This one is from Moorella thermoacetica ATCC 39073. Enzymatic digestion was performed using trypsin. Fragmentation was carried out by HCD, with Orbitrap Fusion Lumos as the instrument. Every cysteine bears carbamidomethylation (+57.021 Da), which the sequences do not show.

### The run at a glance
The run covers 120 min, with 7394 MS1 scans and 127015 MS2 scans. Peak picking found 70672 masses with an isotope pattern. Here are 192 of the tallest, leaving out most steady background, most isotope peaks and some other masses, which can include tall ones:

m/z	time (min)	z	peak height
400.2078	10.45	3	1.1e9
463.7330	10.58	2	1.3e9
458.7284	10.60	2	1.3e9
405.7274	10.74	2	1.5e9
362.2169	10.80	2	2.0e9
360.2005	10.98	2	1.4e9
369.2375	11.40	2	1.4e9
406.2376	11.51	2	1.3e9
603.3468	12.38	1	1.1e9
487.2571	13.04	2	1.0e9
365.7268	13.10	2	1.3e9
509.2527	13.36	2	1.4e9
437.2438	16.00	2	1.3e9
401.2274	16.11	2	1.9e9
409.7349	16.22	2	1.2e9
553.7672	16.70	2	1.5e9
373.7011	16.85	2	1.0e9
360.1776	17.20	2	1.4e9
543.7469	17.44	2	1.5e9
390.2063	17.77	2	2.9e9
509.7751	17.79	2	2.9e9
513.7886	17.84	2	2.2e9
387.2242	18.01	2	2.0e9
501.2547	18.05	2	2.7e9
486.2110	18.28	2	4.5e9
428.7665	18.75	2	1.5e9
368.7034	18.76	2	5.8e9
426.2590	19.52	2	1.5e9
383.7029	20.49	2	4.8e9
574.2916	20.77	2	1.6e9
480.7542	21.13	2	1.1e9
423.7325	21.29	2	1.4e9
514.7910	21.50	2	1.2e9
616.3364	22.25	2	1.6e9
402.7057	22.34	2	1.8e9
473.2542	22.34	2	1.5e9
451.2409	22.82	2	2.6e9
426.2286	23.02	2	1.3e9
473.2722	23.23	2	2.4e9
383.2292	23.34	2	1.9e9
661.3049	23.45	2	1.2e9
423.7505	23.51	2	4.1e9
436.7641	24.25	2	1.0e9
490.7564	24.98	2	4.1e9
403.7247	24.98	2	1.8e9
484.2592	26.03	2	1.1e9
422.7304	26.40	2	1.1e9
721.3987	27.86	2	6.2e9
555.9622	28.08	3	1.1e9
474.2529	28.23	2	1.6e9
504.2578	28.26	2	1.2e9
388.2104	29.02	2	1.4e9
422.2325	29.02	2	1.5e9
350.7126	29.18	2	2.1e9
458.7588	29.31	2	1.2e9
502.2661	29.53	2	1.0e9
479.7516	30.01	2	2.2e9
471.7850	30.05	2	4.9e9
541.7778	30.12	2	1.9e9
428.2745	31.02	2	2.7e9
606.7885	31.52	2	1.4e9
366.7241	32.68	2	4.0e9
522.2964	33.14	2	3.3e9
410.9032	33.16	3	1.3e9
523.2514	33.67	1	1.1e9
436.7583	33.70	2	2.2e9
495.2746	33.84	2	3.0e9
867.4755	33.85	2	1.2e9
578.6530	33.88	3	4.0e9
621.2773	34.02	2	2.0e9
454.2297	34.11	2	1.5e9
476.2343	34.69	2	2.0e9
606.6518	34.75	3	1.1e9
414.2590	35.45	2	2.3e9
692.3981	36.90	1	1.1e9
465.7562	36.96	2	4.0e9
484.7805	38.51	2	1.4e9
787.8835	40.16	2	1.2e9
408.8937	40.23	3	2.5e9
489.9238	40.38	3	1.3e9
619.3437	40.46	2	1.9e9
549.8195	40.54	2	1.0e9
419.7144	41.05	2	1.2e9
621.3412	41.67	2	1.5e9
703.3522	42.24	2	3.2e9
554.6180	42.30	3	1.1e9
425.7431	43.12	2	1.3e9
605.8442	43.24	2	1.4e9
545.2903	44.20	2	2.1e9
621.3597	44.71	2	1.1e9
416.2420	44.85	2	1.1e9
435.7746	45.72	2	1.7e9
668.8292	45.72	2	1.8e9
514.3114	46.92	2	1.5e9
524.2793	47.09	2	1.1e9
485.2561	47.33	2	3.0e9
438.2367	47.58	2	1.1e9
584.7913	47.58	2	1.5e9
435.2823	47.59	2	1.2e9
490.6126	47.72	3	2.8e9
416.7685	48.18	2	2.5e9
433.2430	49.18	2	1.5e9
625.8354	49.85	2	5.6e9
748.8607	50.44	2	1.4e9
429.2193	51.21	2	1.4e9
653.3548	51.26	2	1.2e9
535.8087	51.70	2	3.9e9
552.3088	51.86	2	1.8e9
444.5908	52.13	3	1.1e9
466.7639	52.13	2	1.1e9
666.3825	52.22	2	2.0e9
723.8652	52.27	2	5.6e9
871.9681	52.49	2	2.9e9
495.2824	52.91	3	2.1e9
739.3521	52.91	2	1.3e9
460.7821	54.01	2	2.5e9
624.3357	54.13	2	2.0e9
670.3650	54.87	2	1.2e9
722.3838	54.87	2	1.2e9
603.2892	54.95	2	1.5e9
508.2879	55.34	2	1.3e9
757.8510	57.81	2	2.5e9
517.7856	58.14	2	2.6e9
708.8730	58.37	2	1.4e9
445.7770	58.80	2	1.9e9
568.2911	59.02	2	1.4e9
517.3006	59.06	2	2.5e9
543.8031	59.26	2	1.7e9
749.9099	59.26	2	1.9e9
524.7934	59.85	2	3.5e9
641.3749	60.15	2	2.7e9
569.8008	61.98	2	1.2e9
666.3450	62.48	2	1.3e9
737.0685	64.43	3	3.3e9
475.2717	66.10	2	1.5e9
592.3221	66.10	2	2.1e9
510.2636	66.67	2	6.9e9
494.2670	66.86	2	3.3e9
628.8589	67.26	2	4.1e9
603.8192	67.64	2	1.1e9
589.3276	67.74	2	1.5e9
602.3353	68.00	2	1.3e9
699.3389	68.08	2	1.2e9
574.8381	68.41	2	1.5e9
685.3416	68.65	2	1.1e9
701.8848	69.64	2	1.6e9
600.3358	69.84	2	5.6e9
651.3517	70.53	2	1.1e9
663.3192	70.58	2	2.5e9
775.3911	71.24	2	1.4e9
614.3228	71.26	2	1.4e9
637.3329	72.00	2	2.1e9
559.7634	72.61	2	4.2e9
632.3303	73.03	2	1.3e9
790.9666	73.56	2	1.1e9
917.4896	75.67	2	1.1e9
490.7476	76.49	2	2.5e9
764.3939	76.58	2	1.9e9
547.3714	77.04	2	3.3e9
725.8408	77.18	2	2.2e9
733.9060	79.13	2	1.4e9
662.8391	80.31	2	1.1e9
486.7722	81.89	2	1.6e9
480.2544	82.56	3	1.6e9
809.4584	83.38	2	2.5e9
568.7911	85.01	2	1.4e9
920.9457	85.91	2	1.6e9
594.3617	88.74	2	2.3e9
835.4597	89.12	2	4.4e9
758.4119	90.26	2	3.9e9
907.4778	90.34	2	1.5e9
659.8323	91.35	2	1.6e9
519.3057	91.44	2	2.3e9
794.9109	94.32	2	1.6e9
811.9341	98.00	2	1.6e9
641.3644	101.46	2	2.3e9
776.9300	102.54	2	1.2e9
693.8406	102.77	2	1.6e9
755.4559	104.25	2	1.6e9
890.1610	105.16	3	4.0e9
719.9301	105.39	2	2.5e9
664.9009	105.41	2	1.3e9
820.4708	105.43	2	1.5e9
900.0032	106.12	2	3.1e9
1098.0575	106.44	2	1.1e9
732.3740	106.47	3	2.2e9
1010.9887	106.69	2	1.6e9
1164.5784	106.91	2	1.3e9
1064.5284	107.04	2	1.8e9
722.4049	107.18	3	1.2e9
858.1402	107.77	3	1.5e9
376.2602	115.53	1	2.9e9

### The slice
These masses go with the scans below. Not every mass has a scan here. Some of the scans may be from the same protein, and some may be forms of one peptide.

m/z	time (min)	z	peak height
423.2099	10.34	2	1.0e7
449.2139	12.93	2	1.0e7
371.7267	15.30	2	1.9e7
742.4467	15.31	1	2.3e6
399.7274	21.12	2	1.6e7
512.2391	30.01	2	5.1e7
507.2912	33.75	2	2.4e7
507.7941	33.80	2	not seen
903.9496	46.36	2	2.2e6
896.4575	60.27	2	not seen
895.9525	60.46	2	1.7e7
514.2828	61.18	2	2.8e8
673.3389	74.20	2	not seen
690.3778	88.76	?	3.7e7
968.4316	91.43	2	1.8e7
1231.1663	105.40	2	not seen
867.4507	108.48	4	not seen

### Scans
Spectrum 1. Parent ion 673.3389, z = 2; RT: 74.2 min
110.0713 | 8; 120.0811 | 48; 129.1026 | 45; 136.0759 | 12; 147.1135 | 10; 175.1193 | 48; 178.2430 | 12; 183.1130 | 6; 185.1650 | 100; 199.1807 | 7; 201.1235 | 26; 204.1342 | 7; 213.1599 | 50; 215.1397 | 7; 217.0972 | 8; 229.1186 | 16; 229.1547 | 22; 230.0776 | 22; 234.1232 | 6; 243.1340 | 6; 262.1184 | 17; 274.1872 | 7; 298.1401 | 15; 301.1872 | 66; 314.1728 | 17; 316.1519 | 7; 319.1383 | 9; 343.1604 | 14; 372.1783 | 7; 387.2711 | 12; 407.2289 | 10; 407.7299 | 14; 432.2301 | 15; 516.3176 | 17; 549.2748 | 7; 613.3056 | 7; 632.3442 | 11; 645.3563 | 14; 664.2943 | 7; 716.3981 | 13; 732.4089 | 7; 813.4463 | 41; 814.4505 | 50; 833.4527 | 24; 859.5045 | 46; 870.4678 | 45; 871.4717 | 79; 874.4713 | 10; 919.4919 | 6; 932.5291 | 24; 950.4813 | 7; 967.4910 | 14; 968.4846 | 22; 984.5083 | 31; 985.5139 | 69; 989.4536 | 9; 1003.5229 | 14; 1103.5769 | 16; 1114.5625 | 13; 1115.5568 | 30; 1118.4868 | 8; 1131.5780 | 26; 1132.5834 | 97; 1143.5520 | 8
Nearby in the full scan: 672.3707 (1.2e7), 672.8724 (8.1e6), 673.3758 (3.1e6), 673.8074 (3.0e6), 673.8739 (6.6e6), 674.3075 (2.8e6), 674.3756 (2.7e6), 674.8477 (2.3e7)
First choice: NDLEELSIMPGK [99%]
Protein: Cobalt transport protein CbiM (cbiM, Q2RJ53)
What each peak is: y1-H2O+ (129.1026), y1+ (147.1135), y2+ (204.1342), b2+ (230.0776), y3+ (301.1872), b3+ (343.1604), y4+ (432.2301), y6+ (632.3442), y8+ (874.4713), y9+ (1003.5229)
Probable second peptide in the scan: LVFNGPAEELVR, charge 2, m/z 672.37; its peaks: y1+ (175.1193), b2+ (213.1599), y2+ (274.1872), y3+ (387.2711), y4+ (516.3176), y5+ (645.3563), y6+ (716.3981), y7+ (813.4463), y8+ (870.4678), y9+ (984.5083), y10+ (1131.5780)

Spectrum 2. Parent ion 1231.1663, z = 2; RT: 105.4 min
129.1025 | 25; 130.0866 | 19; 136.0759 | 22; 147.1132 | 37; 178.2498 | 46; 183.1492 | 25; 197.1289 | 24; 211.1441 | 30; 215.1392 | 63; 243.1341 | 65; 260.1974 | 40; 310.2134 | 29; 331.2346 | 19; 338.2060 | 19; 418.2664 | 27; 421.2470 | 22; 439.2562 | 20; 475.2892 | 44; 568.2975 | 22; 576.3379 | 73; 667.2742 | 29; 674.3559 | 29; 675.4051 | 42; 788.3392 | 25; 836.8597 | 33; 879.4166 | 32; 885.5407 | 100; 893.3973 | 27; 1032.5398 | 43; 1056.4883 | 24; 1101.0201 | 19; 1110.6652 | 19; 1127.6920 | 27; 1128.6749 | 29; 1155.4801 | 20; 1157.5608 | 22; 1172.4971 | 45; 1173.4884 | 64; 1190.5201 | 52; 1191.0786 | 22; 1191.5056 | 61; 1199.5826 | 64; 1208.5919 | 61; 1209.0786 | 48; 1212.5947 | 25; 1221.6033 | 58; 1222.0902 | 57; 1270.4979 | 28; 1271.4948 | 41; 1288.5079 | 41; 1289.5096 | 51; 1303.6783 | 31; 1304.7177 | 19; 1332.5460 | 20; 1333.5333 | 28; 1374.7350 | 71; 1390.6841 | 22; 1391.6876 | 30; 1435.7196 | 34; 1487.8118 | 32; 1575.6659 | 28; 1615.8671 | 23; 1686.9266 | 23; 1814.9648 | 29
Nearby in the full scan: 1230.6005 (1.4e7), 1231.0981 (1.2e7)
First choice: AALYNLGAAQIAATVSTAVGGQVASR as its M+1 isotope [90%]
Protein: Acriflavin resistance protein (Moth_2369, Q2RFY8)
What each peak is: immonium Y (136.0759), y7+ (674.3559), y11+ (1032.5398), y15+ (1374.7350), y16+ (1487.8118), y17+ (1615.8671), y20+ (1814.9648)

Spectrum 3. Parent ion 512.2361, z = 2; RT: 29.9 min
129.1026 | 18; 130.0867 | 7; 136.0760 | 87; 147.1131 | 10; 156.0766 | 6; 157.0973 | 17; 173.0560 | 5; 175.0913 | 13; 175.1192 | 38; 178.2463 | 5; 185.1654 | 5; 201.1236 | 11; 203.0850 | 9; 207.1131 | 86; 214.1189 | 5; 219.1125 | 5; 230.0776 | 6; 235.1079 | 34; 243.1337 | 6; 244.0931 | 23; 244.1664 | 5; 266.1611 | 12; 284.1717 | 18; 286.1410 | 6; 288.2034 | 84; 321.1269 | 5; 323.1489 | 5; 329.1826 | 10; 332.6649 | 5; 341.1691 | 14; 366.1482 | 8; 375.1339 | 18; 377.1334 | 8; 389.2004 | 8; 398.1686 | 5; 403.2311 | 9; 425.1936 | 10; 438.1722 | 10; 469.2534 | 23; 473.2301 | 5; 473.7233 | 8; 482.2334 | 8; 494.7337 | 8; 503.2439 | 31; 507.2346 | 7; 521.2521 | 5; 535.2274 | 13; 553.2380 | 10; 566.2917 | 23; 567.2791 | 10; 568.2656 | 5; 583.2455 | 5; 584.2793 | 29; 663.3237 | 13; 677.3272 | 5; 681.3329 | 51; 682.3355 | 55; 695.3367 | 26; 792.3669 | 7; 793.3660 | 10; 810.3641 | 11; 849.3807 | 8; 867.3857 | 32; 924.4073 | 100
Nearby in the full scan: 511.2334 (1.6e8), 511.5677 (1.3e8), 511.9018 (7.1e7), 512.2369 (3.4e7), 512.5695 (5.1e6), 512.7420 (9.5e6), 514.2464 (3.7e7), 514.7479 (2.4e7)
First choice: VGGDEYDIR [90%]
Protein: Acriflavin resistance protein (Moth_2369, Q2RFY8)
What each peak is: a2+ (129.1026), immonium Y (136.0760), b2+ (157.0973), internal-GD (173.0560), y1+ (175.1192), b3+ (214.1189), internal-GGD (230.0776), y2+ (288.2034), y3+ (403.2311), y7-H2O++ (425.1936), y4+ (566.2917), y5-H2O+ (677.3272), y5+ (695.3367), y6+ (810.3641), y7-H2O+ (849.3807), y7+ (867.3857), y8+ (924.4073)

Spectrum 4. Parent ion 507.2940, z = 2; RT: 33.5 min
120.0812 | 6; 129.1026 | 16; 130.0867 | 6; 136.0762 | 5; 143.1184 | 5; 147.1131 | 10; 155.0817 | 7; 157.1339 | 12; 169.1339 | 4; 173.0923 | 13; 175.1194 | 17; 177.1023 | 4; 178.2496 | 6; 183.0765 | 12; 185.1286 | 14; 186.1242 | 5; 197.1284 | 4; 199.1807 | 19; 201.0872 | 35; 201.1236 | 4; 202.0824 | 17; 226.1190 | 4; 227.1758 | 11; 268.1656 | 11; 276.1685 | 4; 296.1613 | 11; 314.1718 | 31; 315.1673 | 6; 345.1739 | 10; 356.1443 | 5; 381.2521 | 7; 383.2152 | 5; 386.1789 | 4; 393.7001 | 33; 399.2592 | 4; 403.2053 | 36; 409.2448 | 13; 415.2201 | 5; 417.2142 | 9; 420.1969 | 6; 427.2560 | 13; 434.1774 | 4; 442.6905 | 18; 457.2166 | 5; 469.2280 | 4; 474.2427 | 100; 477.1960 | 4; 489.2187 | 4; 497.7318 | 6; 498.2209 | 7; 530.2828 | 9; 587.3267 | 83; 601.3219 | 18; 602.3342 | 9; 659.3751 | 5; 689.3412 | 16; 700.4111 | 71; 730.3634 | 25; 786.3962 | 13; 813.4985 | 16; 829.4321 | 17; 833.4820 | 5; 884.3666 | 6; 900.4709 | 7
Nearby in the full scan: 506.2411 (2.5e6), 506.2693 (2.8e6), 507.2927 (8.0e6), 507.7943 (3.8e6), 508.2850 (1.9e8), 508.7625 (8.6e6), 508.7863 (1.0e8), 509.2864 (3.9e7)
First choice: EAILIAGGNR [90%]
Protein: Acriflavin resistance protein (Moth_2369, Q2RFY8)
What each peak is: a2+ (173.0923), y1+ (175.1194), b2-H2O+ (183.0765), internal-IL-CO (199.1807), b2+ (201.0872), internal-IL (227.1758), b3-H2O+ (296.1613), b3+ (314.1718), y4-NH3+ (386.1789), a4+ (399.2592), y4+ (403.2053), b4-H2O+ (409.2448), b4+ (427.2560), y5-NH3+ (457.2166), y5+ (474.2427), y6+ (587.3267), y7+ (700.4111), y8+ (813.4985)
Probable second peptide in the scan: LAVEAFAHR, charge 2, m/z 507.28; its peaks: b2+ (185.1286), y3+ (383.2152), y4+ (530.2828), y5+ (601.3219), y6+ (730.3634), y7+ (829.4321), y8+ (900.4709)

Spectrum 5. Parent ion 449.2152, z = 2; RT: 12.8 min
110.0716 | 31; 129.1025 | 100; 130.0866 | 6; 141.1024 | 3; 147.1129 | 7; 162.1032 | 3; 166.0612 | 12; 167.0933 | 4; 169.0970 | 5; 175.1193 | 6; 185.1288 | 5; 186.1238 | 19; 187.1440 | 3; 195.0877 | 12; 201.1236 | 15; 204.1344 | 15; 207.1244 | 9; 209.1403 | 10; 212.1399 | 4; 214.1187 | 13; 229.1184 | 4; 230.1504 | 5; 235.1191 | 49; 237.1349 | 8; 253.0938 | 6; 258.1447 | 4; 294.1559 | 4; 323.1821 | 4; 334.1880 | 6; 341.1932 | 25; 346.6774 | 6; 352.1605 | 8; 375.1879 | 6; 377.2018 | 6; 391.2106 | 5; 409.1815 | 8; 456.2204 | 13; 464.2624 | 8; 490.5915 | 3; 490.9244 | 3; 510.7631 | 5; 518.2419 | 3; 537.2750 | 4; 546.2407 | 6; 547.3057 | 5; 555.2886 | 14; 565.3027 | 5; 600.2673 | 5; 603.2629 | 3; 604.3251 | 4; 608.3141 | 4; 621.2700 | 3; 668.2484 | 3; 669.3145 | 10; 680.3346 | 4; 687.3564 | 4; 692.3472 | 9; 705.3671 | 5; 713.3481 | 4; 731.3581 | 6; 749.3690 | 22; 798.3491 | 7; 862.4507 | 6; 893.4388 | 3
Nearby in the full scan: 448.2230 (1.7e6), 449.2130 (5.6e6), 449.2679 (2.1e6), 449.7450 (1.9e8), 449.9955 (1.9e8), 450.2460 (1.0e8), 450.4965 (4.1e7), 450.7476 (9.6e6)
First choice: no reliable match
Several fragments fit a peptide of similar m/z: TKPHVNVGTIGHVDHGK, charge 4, m/z 449.75; its peaks: y1+ (147.1129), y2+ (204.1344), b2+ (230.1504), y3+ (341.1932), y4+ (456.2204), b4+ (464.2624), y5+ (555.2886), y6+ (692.3472), y7+ (749.3690), y8+ (862.4507)

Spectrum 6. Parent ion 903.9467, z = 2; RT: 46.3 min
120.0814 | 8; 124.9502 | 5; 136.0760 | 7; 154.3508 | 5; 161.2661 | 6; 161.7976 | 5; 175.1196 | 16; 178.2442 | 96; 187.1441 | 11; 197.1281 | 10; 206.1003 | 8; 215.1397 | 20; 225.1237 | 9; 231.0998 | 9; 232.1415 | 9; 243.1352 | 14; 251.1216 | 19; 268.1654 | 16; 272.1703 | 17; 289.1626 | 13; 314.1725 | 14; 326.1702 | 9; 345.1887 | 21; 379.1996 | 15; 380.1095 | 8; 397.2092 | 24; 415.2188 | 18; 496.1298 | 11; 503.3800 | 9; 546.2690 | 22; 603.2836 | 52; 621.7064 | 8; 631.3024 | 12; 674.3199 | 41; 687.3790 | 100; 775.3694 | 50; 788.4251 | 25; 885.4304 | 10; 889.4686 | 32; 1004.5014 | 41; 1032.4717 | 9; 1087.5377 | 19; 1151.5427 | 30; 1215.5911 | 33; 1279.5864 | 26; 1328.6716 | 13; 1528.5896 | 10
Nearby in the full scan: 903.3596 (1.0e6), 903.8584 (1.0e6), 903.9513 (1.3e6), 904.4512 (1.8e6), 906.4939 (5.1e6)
First choice: EIATLQM[Oxidation]DTTPSTINR [99%]
Protein: Acriflavin resistance protein (Moth_2369, Q2RFY8)
What each peak is: y1+ (175.1196), a2+ (215.1397), b2-H2O+ (225.1237), b2+ (243.1352), y2+ (289.1626), b3+ (314.1725), b4-H2O+ (397.2092), b4+ (415.2188), y11-H2O++ (631.3024), y6+ (687.3790), y7+ (788.4251), y8+ (889.4686), y9+ (1004.5014), y10-CH4SO+ (1087.5377), y10+ (1151.5427), y11-CH4SO+ (1215.5911), y11+ (1279.5864)

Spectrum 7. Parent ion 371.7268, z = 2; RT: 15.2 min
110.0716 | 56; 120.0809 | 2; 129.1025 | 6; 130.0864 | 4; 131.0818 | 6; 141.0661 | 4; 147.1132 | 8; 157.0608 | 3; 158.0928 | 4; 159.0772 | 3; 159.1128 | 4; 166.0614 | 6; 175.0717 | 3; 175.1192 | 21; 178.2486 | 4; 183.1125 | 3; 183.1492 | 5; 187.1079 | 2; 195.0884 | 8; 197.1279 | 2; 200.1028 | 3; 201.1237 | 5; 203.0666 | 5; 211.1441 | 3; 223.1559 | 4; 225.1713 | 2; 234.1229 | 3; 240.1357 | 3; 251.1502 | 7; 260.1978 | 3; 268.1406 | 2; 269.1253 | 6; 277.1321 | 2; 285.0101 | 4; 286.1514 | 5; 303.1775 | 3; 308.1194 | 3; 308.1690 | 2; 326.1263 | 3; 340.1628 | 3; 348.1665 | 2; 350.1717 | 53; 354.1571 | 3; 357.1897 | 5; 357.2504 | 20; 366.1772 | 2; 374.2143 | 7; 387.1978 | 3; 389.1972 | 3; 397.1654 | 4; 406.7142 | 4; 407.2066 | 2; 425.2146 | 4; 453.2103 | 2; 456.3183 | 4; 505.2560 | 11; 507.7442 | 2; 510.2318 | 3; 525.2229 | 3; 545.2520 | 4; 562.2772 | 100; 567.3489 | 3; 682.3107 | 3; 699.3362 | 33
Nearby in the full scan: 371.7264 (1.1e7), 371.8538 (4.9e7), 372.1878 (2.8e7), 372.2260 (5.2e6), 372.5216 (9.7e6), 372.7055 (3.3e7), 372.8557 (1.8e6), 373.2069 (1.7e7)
First choice: GTQVPLK [90%]
Protein: Acriflavin resistance protein (Moth_2369, Q2RFY8)
What each peak is: y1-H2O+ (129.1025), y1-NH3+ (130.0864), a2+ (131.0818), b2-H2O+ (141.0661), y1+ (147.1132), b2+ (159.0772), y2+ (260.1978), b3-H2O+ (269.1253), y3+ (357.2504), y4+ (456.3183), y5-NH3+ (567.3489)
Probable second peptide in the scan: VSDIHGMAQR, charge 3, m/z 371.85; its peaks: y1+ (175.1192), b2+ (187.1079), y2+ (303.1775), y3+ (374.2143), y4+ (505.2560), y5+ (562.2772), y6+ (699.3362)

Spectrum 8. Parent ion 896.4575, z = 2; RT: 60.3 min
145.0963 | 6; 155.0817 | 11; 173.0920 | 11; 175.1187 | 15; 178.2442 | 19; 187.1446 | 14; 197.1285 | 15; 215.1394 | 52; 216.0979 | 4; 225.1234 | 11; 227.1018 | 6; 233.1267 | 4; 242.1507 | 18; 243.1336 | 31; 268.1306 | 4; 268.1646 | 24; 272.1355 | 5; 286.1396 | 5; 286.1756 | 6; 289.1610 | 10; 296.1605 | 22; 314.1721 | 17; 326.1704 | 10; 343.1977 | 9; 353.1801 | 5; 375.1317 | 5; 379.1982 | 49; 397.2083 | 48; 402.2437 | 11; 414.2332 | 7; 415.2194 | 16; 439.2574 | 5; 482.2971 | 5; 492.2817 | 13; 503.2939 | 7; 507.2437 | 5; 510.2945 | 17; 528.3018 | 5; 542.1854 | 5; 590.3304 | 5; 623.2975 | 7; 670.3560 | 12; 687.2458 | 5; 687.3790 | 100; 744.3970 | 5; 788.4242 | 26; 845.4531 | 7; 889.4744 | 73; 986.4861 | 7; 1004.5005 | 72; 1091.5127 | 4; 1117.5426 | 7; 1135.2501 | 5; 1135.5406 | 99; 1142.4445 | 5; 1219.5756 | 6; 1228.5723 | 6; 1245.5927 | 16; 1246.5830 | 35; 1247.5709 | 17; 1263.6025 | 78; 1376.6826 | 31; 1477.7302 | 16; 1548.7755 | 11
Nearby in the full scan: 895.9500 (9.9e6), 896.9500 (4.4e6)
First choice: EIATLQMDTTPSTINR as its M+1 isotope [99%]
Protein: Acriflavin resistance protein (Moth_2369, Q2RFY8)
What each peak is: internal-AT-CO (145.0963), internal-AT-H2O (155.0817), internal-AT (173.0920), y1+ (175.1187), a2+ (215.1394), b2-H2O+ (225.1234), internal-LQ (242.1507), b2+ (243.1336), internal-TPS-H2O (268.1306), y2-NH3+ (272.1355), internal-TPS (286.1396), a3+ (286.1756), y2+ (289.1610), b3-H2O+ (296.1605), b3+ (314.1721), internal-TLQ (343.1977), internal-QMD (375.1317), b4-H2O+ (397.2083), y3+ (402.2437), internal-ATLQ (414.2332), b4+ (415.2194), y4+ (503.2939), b5-H2O+ (510.2945), b5+ (528.3018), y5+ (590.3304), y11-H2O++ (623.2975), y6-NH3+ (670.3560), y6+ (687.3790), y7+ (788.4242), y8+ (889.4744), y9-H2O+ (986.4861), y9+ (1004.5005), y10+ (1135.5406), y11-H2O+ (1245.5927), y11-NH3+ (1246.5830), y11+ (1263.6025), y12+ (1376.6826), y13+ (1477.7302), y14+ (1548.7755)

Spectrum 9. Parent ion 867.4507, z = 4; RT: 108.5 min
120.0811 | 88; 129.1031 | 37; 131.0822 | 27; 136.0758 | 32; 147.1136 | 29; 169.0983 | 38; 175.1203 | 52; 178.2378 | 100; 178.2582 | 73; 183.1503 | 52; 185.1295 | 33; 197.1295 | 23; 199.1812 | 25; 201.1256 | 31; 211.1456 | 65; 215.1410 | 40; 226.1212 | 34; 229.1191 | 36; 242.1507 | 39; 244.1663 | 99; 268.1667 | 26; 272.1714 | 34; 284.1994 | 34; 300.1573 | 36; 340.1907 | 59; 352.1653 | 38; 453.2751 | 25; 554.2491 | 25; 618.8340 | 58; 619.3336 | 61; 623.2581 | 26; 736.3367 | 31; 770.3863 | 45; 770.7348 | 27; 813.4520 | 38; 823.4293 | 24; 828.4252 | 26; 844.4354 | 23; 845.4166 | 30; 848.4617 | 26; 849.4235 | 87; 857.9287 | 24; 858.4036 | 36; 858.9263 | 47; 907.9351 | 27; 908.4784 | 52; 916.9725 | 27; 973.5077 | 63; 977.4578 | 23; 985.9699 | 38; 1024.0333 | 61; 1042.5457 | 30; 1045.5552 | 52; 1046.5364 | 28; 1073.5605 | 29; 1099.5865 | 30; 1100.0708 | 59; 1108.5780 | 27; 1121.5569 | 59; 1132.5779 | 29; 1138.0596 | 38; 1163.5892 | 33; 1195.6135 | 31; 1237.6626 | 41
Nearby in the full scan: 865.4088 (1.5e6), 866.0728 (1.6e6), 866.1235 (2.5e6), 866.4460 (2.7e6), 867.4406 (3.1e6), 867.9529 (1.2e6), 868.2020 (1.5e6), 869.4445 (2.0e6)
First choice: unassigned

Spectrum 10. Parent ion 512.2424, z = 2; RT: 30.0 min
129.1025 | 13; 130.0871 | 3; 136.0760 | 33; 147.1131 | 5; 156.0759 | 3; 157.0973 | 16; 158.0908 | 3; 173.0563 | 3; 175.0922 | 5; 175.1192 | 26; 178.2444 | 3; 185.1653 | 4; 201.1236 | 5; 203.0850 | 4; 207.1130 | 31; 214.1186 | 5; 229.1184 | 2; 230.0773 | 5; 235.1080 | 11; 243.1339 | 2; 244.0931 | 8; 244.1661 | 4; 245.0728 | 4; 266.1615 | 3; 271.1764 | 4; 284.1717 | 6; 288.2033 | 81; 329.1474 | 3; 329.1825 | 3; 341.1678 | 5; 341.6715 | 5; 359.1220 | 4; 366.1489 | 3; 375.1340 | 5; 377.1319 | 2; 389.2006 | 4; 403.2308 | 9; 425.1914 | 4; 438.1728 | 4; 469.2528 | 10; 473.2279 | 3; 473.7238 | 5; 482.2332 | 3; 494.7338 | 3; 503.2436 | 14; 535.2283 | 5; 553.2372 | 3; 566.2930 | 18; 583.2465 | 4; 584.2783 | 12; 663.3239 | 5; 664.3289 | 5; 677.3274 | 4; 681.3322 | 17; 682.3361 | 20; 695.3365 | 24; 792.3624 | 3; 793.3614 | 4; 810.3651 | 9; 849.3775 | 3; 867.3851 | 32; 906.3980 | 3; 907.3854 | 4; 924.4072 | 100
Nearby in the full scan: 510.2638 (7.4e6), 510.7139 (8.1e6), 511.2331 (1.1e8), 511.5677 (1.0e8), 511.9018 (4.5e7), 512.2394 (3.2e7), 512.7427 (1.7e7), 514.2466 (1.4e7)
Same precursor as scan 3 and at about the same time. The peaks in common include scan 3's y1+, y2+, y3+, y4+, y5+, y6+, y7+ and y8+.
First choice: VGGDEYDIR [99%]
Protein: Acriflavin resistance protein (Moth_2369, Q2RFY8)
What each peak is: a2+ (129.1025), immonium Y (136.0760), b2+ (157.0973), y1-NH3+ (158.0908), internal-GD (173.0563), y1+ (175.1192), internal-DI-CO (201.1236), b3+ (214.1186), internal-DI (229.1184), internal-GGD (230.0773), y2-NH3+ (271.1764), y2+ (288.2033), b4+ (329.1474), internal-GGDE (359.1220), y3+ (403.2308), y7-H2O++ (425.1914), y4+ (566.2930), y5-H2O+ (677.3274), y5+ (695.3365), y6+ (810.3651), y7+ (867.3851), y8-H2O+ (906.3980), y8-NH3+ (907.3854), y8+ (924.4072)

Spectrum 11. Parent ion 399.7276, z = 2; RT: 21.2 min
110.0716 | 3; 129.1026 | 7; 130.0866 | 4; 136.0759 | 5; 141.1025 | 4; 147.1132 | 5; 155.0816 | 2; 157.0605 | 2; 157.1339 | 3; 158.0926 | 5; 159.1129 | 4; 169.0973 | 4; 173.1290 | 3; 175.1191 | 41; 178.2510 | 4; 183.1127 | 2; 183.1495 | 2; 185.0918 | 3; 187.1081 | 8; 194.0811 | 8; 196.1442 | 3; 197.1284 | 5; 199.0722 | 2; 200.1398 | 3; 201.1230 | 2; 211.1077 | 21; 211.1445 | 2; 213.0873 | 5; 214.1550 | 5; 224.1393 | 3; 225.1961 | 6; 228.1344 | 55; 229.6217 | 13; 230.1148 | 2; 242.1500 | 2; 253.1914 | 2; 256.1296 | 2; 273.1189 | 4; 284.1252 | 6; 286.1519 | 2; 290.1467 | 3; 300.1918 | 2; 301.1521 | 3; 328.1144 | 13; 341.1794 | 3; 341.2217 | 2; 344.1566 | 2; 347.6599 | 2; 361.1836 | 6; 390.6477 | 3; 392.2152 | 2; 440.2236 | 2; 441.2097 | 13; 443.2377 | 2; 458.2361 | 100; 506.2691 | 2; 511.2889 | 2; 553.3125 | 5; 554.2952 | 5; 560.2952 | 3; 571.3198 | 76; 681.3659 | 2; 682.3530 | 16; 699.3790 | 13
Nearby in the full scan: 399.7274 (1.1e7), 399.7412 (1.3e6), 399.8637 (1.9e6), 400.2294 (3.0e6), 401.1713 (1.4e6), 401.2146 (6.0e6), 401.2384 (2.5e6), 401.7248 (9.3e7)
First choice: VQLPADR [99%]
Protein: Acriflavin resistance protein (Moth_2369, Q2RFY8)
What each peak is: internal-PA-CO (141.1025), y1-NH3+ (158.0926), internal-PA (169.0973), y1+ (175.1191), internal-LP-CO (183.1495), a2+ (200.1398), b2-NH3+ (211.1077), internal-LP (211.1445), internal-QL-CO (214.1550), b2+ (228.1344), y4++ (229.6217), internal-QL (242.1500), y2-NH3+ (273.1189), internal-PAD (284.1252), y2+ (290.1467), b3+ (341.2217), y3-NH3+ (344.1566), y3+ (361.1836), y4-H2O+ (440.2236), y4-NH3+ (441.2097), y4+ (458.2361), y5-H2O+ (553.3125), y5-NH3+ (554.2952), y5+ (571.3198), y6-H2O+ (681.3659), y6-NH3+ (682.3530), y6+ (699.3790)

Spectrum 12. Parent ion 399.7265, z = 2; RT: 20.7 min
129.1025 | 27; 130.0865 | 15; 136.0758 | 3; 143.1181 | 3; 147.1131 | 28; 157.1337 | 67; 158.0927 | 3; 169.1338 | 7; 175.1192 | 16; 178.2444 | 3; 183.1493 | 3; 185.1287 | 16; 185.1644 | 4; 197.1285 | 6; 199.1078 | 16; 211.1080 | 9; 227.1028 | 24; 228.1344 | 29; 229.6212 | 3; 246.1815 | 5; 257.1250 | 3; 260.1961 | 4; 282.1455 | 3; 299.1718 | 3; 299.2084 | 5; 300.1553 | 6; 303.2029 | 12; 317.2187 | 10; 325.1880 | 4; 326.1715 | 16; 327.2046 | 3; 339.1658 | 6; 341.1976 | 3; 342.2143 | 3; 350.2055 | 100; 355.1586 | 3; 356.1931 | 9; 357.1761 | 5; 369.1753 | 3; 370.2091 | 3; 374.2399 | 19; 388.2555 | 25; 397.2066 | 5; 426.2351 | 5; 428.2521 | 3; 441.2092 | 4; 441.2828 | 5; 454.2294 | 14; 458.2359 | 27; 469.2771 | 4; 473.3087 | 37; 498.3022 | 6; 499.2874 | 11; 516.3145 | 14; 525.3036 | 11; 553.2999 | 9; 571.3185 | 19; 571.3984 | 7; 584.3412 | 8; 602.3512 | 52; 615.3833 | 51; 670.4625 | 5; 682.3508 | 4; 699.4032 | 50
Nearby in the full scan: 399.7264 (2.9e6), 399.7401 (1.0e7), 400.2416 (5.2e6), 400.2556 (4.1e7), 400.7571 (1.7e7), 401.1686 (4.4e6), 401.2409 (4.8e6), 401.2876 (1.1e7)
The same precursor as scan 11 and at about the same time. The peaks in common include scan 11's b2+, y1+, y4+, y4++ and y5+.
First choice: VQLPADR [85%]
Protein: Acriflavin resistance protein (Moth_2369, Q2RFY8)
What each peak is: y1-NH3+ (158.0927), y1+ (175.1192), b2-NH3+ (211.1080), b2+ (228.1344), y4++ (229.6212), y4-NH3+ (441.2092), y4+ (458.2359), y5+ (571.3185), y6-NH3+ (682.3508)
Probable second peptide in the scan: VPEVAGVK, charge 2, m/z 399.74; its peaks: y1+ (147.1131), b2+ (197.1285), y2+ (246.1815), y3+ (303.2029), b3+ (326.1715), y4+ (374.2399), y5+ (473.3087), b6+ (553.2999), y6+ (602.3512), y7+ (699.4032)

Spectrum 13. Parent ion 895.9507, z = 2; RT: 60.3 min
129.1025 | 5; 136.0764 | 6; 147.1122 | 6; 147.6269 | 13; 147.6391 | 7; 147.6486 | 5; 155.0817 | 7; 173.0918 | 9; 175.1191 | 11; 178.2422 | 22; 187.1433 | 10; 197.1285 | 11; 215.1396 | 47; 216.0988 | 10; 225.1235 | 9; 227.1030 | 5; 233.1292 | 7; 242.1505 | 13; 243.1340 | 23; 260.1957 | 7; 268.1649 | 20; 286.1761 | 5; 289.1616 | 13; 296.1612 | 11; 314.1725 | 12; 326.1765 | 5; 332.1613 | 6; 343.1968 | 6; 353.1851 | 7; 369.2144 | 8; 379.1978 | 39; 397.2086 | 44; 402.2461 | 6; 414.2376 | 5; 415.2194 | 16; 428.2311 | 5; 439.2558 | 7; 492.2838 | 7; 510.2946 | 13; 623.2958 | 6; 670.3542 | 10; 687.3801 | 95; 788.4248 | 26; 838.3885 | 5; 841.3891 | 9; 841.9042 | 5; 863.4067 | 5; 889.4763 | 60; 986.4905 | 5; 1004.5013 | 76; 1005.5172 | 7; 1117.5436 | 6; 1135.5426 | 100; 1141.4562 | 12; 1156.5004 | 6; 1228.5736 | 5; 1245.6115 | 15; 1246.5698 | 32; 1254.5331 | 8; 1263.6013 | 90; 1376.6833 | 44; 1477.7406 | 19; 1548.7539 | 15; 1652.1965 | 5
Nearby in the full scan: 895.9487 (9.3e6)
Against scan 6, this peptide measures about 15.99 Da lighter. Shared peaks include that scan's b3+, b4+, y1+, y2+, y6+, y7+, y8+ and y9+. Moved by the same mass: that scan's y10+ to 1135.5426, y11+ to 1263.6013.
First choice: EIATLQMDTTPSTINR [99%]
Protein: Acriflavin resistance protein (Moth_2369, Q2RFY8)
What each peak is: internal-AT-H2O (155.0817), internal-AT (173.0918), y1+ (175.1191), a2+ (215.1396), b2-H2O+ (225.1235), internal-LQ (242.1505), b2+ (243.1340), a3+ (286.1761), y2+ (289.1616), b3-H2O+ (296.1612), b3+ (314.1725), internal-TLQ (343.1968), b4-H2O+ (397.2086), y3+ (402.2461), internal-ATLQ (414.2376), b4+ (415.2194), b5-H2O+ (510.2946), y11-H2O++ (623.2958), y6-NH3+ (670.3542), y6+ (687.3801), y7+ (788.4248), y8+ (889.4763), y9-H2O+ (986.4905), y9+ (1004.5013), y10+ (1135.5426), y11-NH3+ (1246.5698), y11+ (1263.6013), y12+ (1376.6833), y13+ (1477.7406)

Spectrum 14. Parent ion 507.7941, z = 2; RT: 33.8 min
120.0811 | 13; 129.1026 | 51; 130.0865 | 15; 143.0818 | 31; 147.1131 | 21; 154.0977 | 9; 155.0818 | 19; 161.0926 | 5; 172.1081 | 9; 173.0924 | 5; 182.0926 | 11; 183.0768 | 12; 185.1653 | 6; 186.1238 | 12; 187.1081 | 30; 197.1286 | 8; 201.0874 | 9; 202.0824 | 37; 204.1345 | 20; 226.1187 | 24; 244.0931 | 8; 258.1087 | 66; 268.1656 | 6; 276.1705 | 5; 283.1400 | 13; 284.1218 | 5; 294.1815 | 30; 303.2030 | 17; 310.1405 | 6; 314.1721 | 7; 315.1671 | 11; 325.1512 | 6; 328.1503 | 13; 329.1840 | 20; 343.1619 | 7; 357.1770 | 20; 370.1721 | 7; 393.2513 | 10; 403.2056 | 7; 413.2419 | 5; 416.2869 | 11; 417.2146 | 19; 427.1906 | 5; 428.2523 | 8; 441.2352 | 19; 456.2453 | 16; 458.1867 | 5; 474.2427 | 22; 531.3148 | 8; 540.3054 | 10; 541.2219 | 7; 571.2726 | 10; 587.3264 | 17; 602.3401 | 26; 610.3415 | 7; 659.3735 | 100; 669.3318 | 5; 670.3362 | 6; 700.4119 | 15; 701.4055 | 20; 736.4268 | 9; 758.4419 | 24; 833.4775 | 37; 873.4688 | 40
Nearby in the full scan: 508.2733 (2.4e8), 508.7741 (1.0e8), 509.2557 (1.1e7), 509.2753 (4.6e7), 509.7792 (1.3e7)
First choice: EAILIAGGNR as its M+1 isotope [85%]
Protein: Acriflavin resistance protein (Moth_2369, Q2RFY8)
What each peak is: a2+ (173.0924), b2-H2O+ (183.0768), b2+ (201.0874), b3+ (314.1721), y4+ (403.2056), y5+ (474.2427), y6+ (587.3264), y7+ (700.4119)

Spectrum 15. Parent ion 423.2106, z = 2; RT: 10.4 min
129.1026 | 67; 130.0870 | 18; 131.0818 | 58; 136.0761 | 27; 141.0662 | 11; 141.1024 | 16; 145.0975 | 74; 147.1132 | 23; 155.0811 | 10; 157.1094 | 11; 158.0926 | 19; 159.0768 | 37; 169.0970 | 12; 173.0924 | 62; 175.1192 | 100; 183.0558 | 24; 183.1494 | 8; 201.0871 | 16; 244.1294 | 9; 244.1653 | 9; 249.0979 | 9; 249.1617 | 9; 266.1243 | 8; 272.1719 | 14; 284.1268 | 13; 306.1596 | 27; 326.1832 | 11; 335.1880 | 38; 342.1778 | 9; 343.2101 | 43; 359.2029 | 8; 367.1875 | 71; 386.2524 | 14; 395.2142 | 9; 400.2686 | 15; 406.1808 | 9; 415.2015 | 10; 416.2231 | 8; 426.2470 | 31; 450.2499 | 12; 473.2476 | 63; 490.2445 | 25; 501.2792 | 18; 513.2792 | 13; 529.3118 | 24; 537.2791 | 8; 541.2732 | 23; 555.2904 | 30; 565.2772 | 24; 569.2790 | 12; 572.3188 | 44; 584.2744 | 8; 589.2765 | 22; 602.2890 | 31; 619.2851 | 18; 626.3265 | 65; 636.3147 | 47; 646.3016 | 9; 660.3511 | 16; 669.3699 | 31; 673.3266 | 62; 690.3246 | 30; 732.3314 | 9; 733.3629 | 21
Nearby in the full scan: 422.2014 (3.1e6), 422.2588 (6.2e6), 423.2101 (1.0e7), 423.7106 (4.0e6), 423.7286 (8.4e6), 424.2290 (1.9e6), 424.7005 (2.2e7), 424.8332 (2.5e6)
First choice: TAAEGGPSR [99%]
Protein: Cobalt transport protein CbiM (cbiM, Q2RJ53)
What each peak is: a2+ (145.0975), b2-H2O+ (155.0811), y1-H2O+ (157.1094), y1-NH3+ (158.0926), b2+ (173.0924), y1+ (175.1192), b3+ (244.1294), y3-NH3+ (342.1778), y3+ (359.2029), y4+ (416.2231), y5+ (473.2476), y6+ (602.2890), y7+ (673.3266)

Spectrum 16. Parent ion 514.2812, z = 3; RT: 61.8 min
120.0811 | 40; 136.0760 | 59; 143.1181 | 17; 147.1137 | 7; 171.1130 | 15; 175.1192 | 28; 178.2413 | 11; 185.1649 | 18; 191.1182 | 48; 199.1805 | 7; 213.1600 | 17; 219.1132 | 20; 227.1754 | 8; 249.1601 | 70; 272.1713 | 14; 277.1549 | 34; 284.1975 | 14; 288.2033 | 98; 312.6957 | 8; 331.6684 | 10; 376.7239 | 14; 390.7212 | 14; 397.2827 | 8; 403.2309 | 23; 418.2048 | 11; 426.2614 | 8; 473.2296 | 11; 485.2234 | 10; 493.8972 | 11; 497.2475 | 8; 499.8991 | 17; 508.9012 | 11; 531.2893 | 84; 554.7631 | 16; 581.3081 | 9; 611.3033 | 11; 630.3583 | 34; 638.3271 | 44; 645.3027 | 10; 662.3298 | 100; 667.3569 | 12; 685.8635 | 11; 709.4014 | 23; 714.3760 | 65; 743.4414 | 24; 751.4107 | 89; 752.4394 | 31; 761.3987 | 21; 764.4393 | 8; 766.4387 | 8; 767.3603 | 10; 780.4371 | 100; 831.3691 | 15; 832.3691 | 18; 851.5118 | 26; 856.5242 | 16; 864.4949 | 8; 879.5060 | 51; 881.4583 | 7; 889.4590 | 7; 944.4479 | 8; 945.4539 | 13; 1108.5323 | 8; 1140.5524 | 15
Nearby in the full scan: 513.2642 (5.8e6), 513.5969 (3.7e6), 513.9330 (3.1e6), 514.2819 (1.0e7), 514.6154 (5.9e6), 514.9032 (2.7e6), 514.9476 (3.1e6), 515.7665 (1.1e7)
First choice: LGDRPLGAVMQDIR [99%]
Protein: Acriflavin resistance protein (Moth_2369, Q2RFY8)
What each peak is: a2+ (143.1181), b2+ (171.1130), y1+ (175.1192), y2+ (288.2033), y5++ (331.6684), b8++ (390.7212), y3+ (403.2309), y4+ (531.2893), y5-NH3+ (645.3027), y5+ (662.3298), y12++ (685.8635), b7+ (709.4014), y13++ (714.3760), a8+ (752.4394), y6+ (761.3987), b8+ (780.4371), a9+ (851.5118), b9+ (879.5060), y8+ (889.4590)

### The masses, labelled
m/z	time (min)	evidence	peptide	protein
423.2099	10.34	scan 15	TAAEGGPSR	cbiM
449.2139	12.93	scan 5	no label	-
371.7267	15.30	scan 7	GTQVPLK	Acriflavin resistance protein (Q2RFY8)
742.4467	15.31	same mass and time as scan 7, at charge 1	GTQVPLK	Acriflavin resistance protein (Q2RFY8)
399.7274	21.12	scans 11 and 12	VQLPADR	Acriflavin resistance protein (Q2RFY8)
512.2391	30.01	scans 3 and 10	VGGDEYDIR	Acriflavin resistance protein (Q2RFY8)
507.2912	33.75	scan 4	EAILIAGGNR	Acriflavin resistance protein (Q2RFY8)
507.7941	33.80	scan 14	EAILIAGGNR as its M+1 isotope	Acriflavin resistance protein (Q2RFY8)
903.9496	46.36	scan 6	EIATLQM[Oxidation]DTTPSTINR	Acriflavin resistance protein (Q2RFY8)
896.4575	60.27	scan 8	EIATLQMDTTPSTINR as its M+1 isotope	Acriflavin resistance protein (Q2RFY8)
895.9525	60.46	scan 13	EIATLQMDTTPSTINR	Acriflavin resistance protein (Q2RFY8)
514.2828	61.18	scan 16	LGDRPLGAVMQDIR	Acriflavin resistance protein (Q2RFY8)
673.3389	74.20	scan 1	NDLEELSIMPGK	cbiM
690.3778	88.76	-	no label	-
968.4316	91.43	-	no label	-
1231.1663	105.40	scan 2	AALYNLGAAQIAATVSTAVGGQVASR as its M+1 isotope	Acriflavin resistance protein (Q2RFY8)
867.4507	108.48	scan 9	no label	-

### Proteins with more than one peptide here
- Scans 1 and 15: 2 peptides of Cobalt transport protein CbiM (cbiM, Q2RJ53). These scans cover residues 235-255 of its 259 residues.
- Scans 2, 3, 4, 6, 7, 8, 10, 11, 12, 13, 14 and 16: 7 peptides of Acriflavin resistance protein (Moth_2369, Q2RFY8). These scans cover residues 725-750, 753-768, 785-807, 820-833 and 951-960 of its 1050 residues.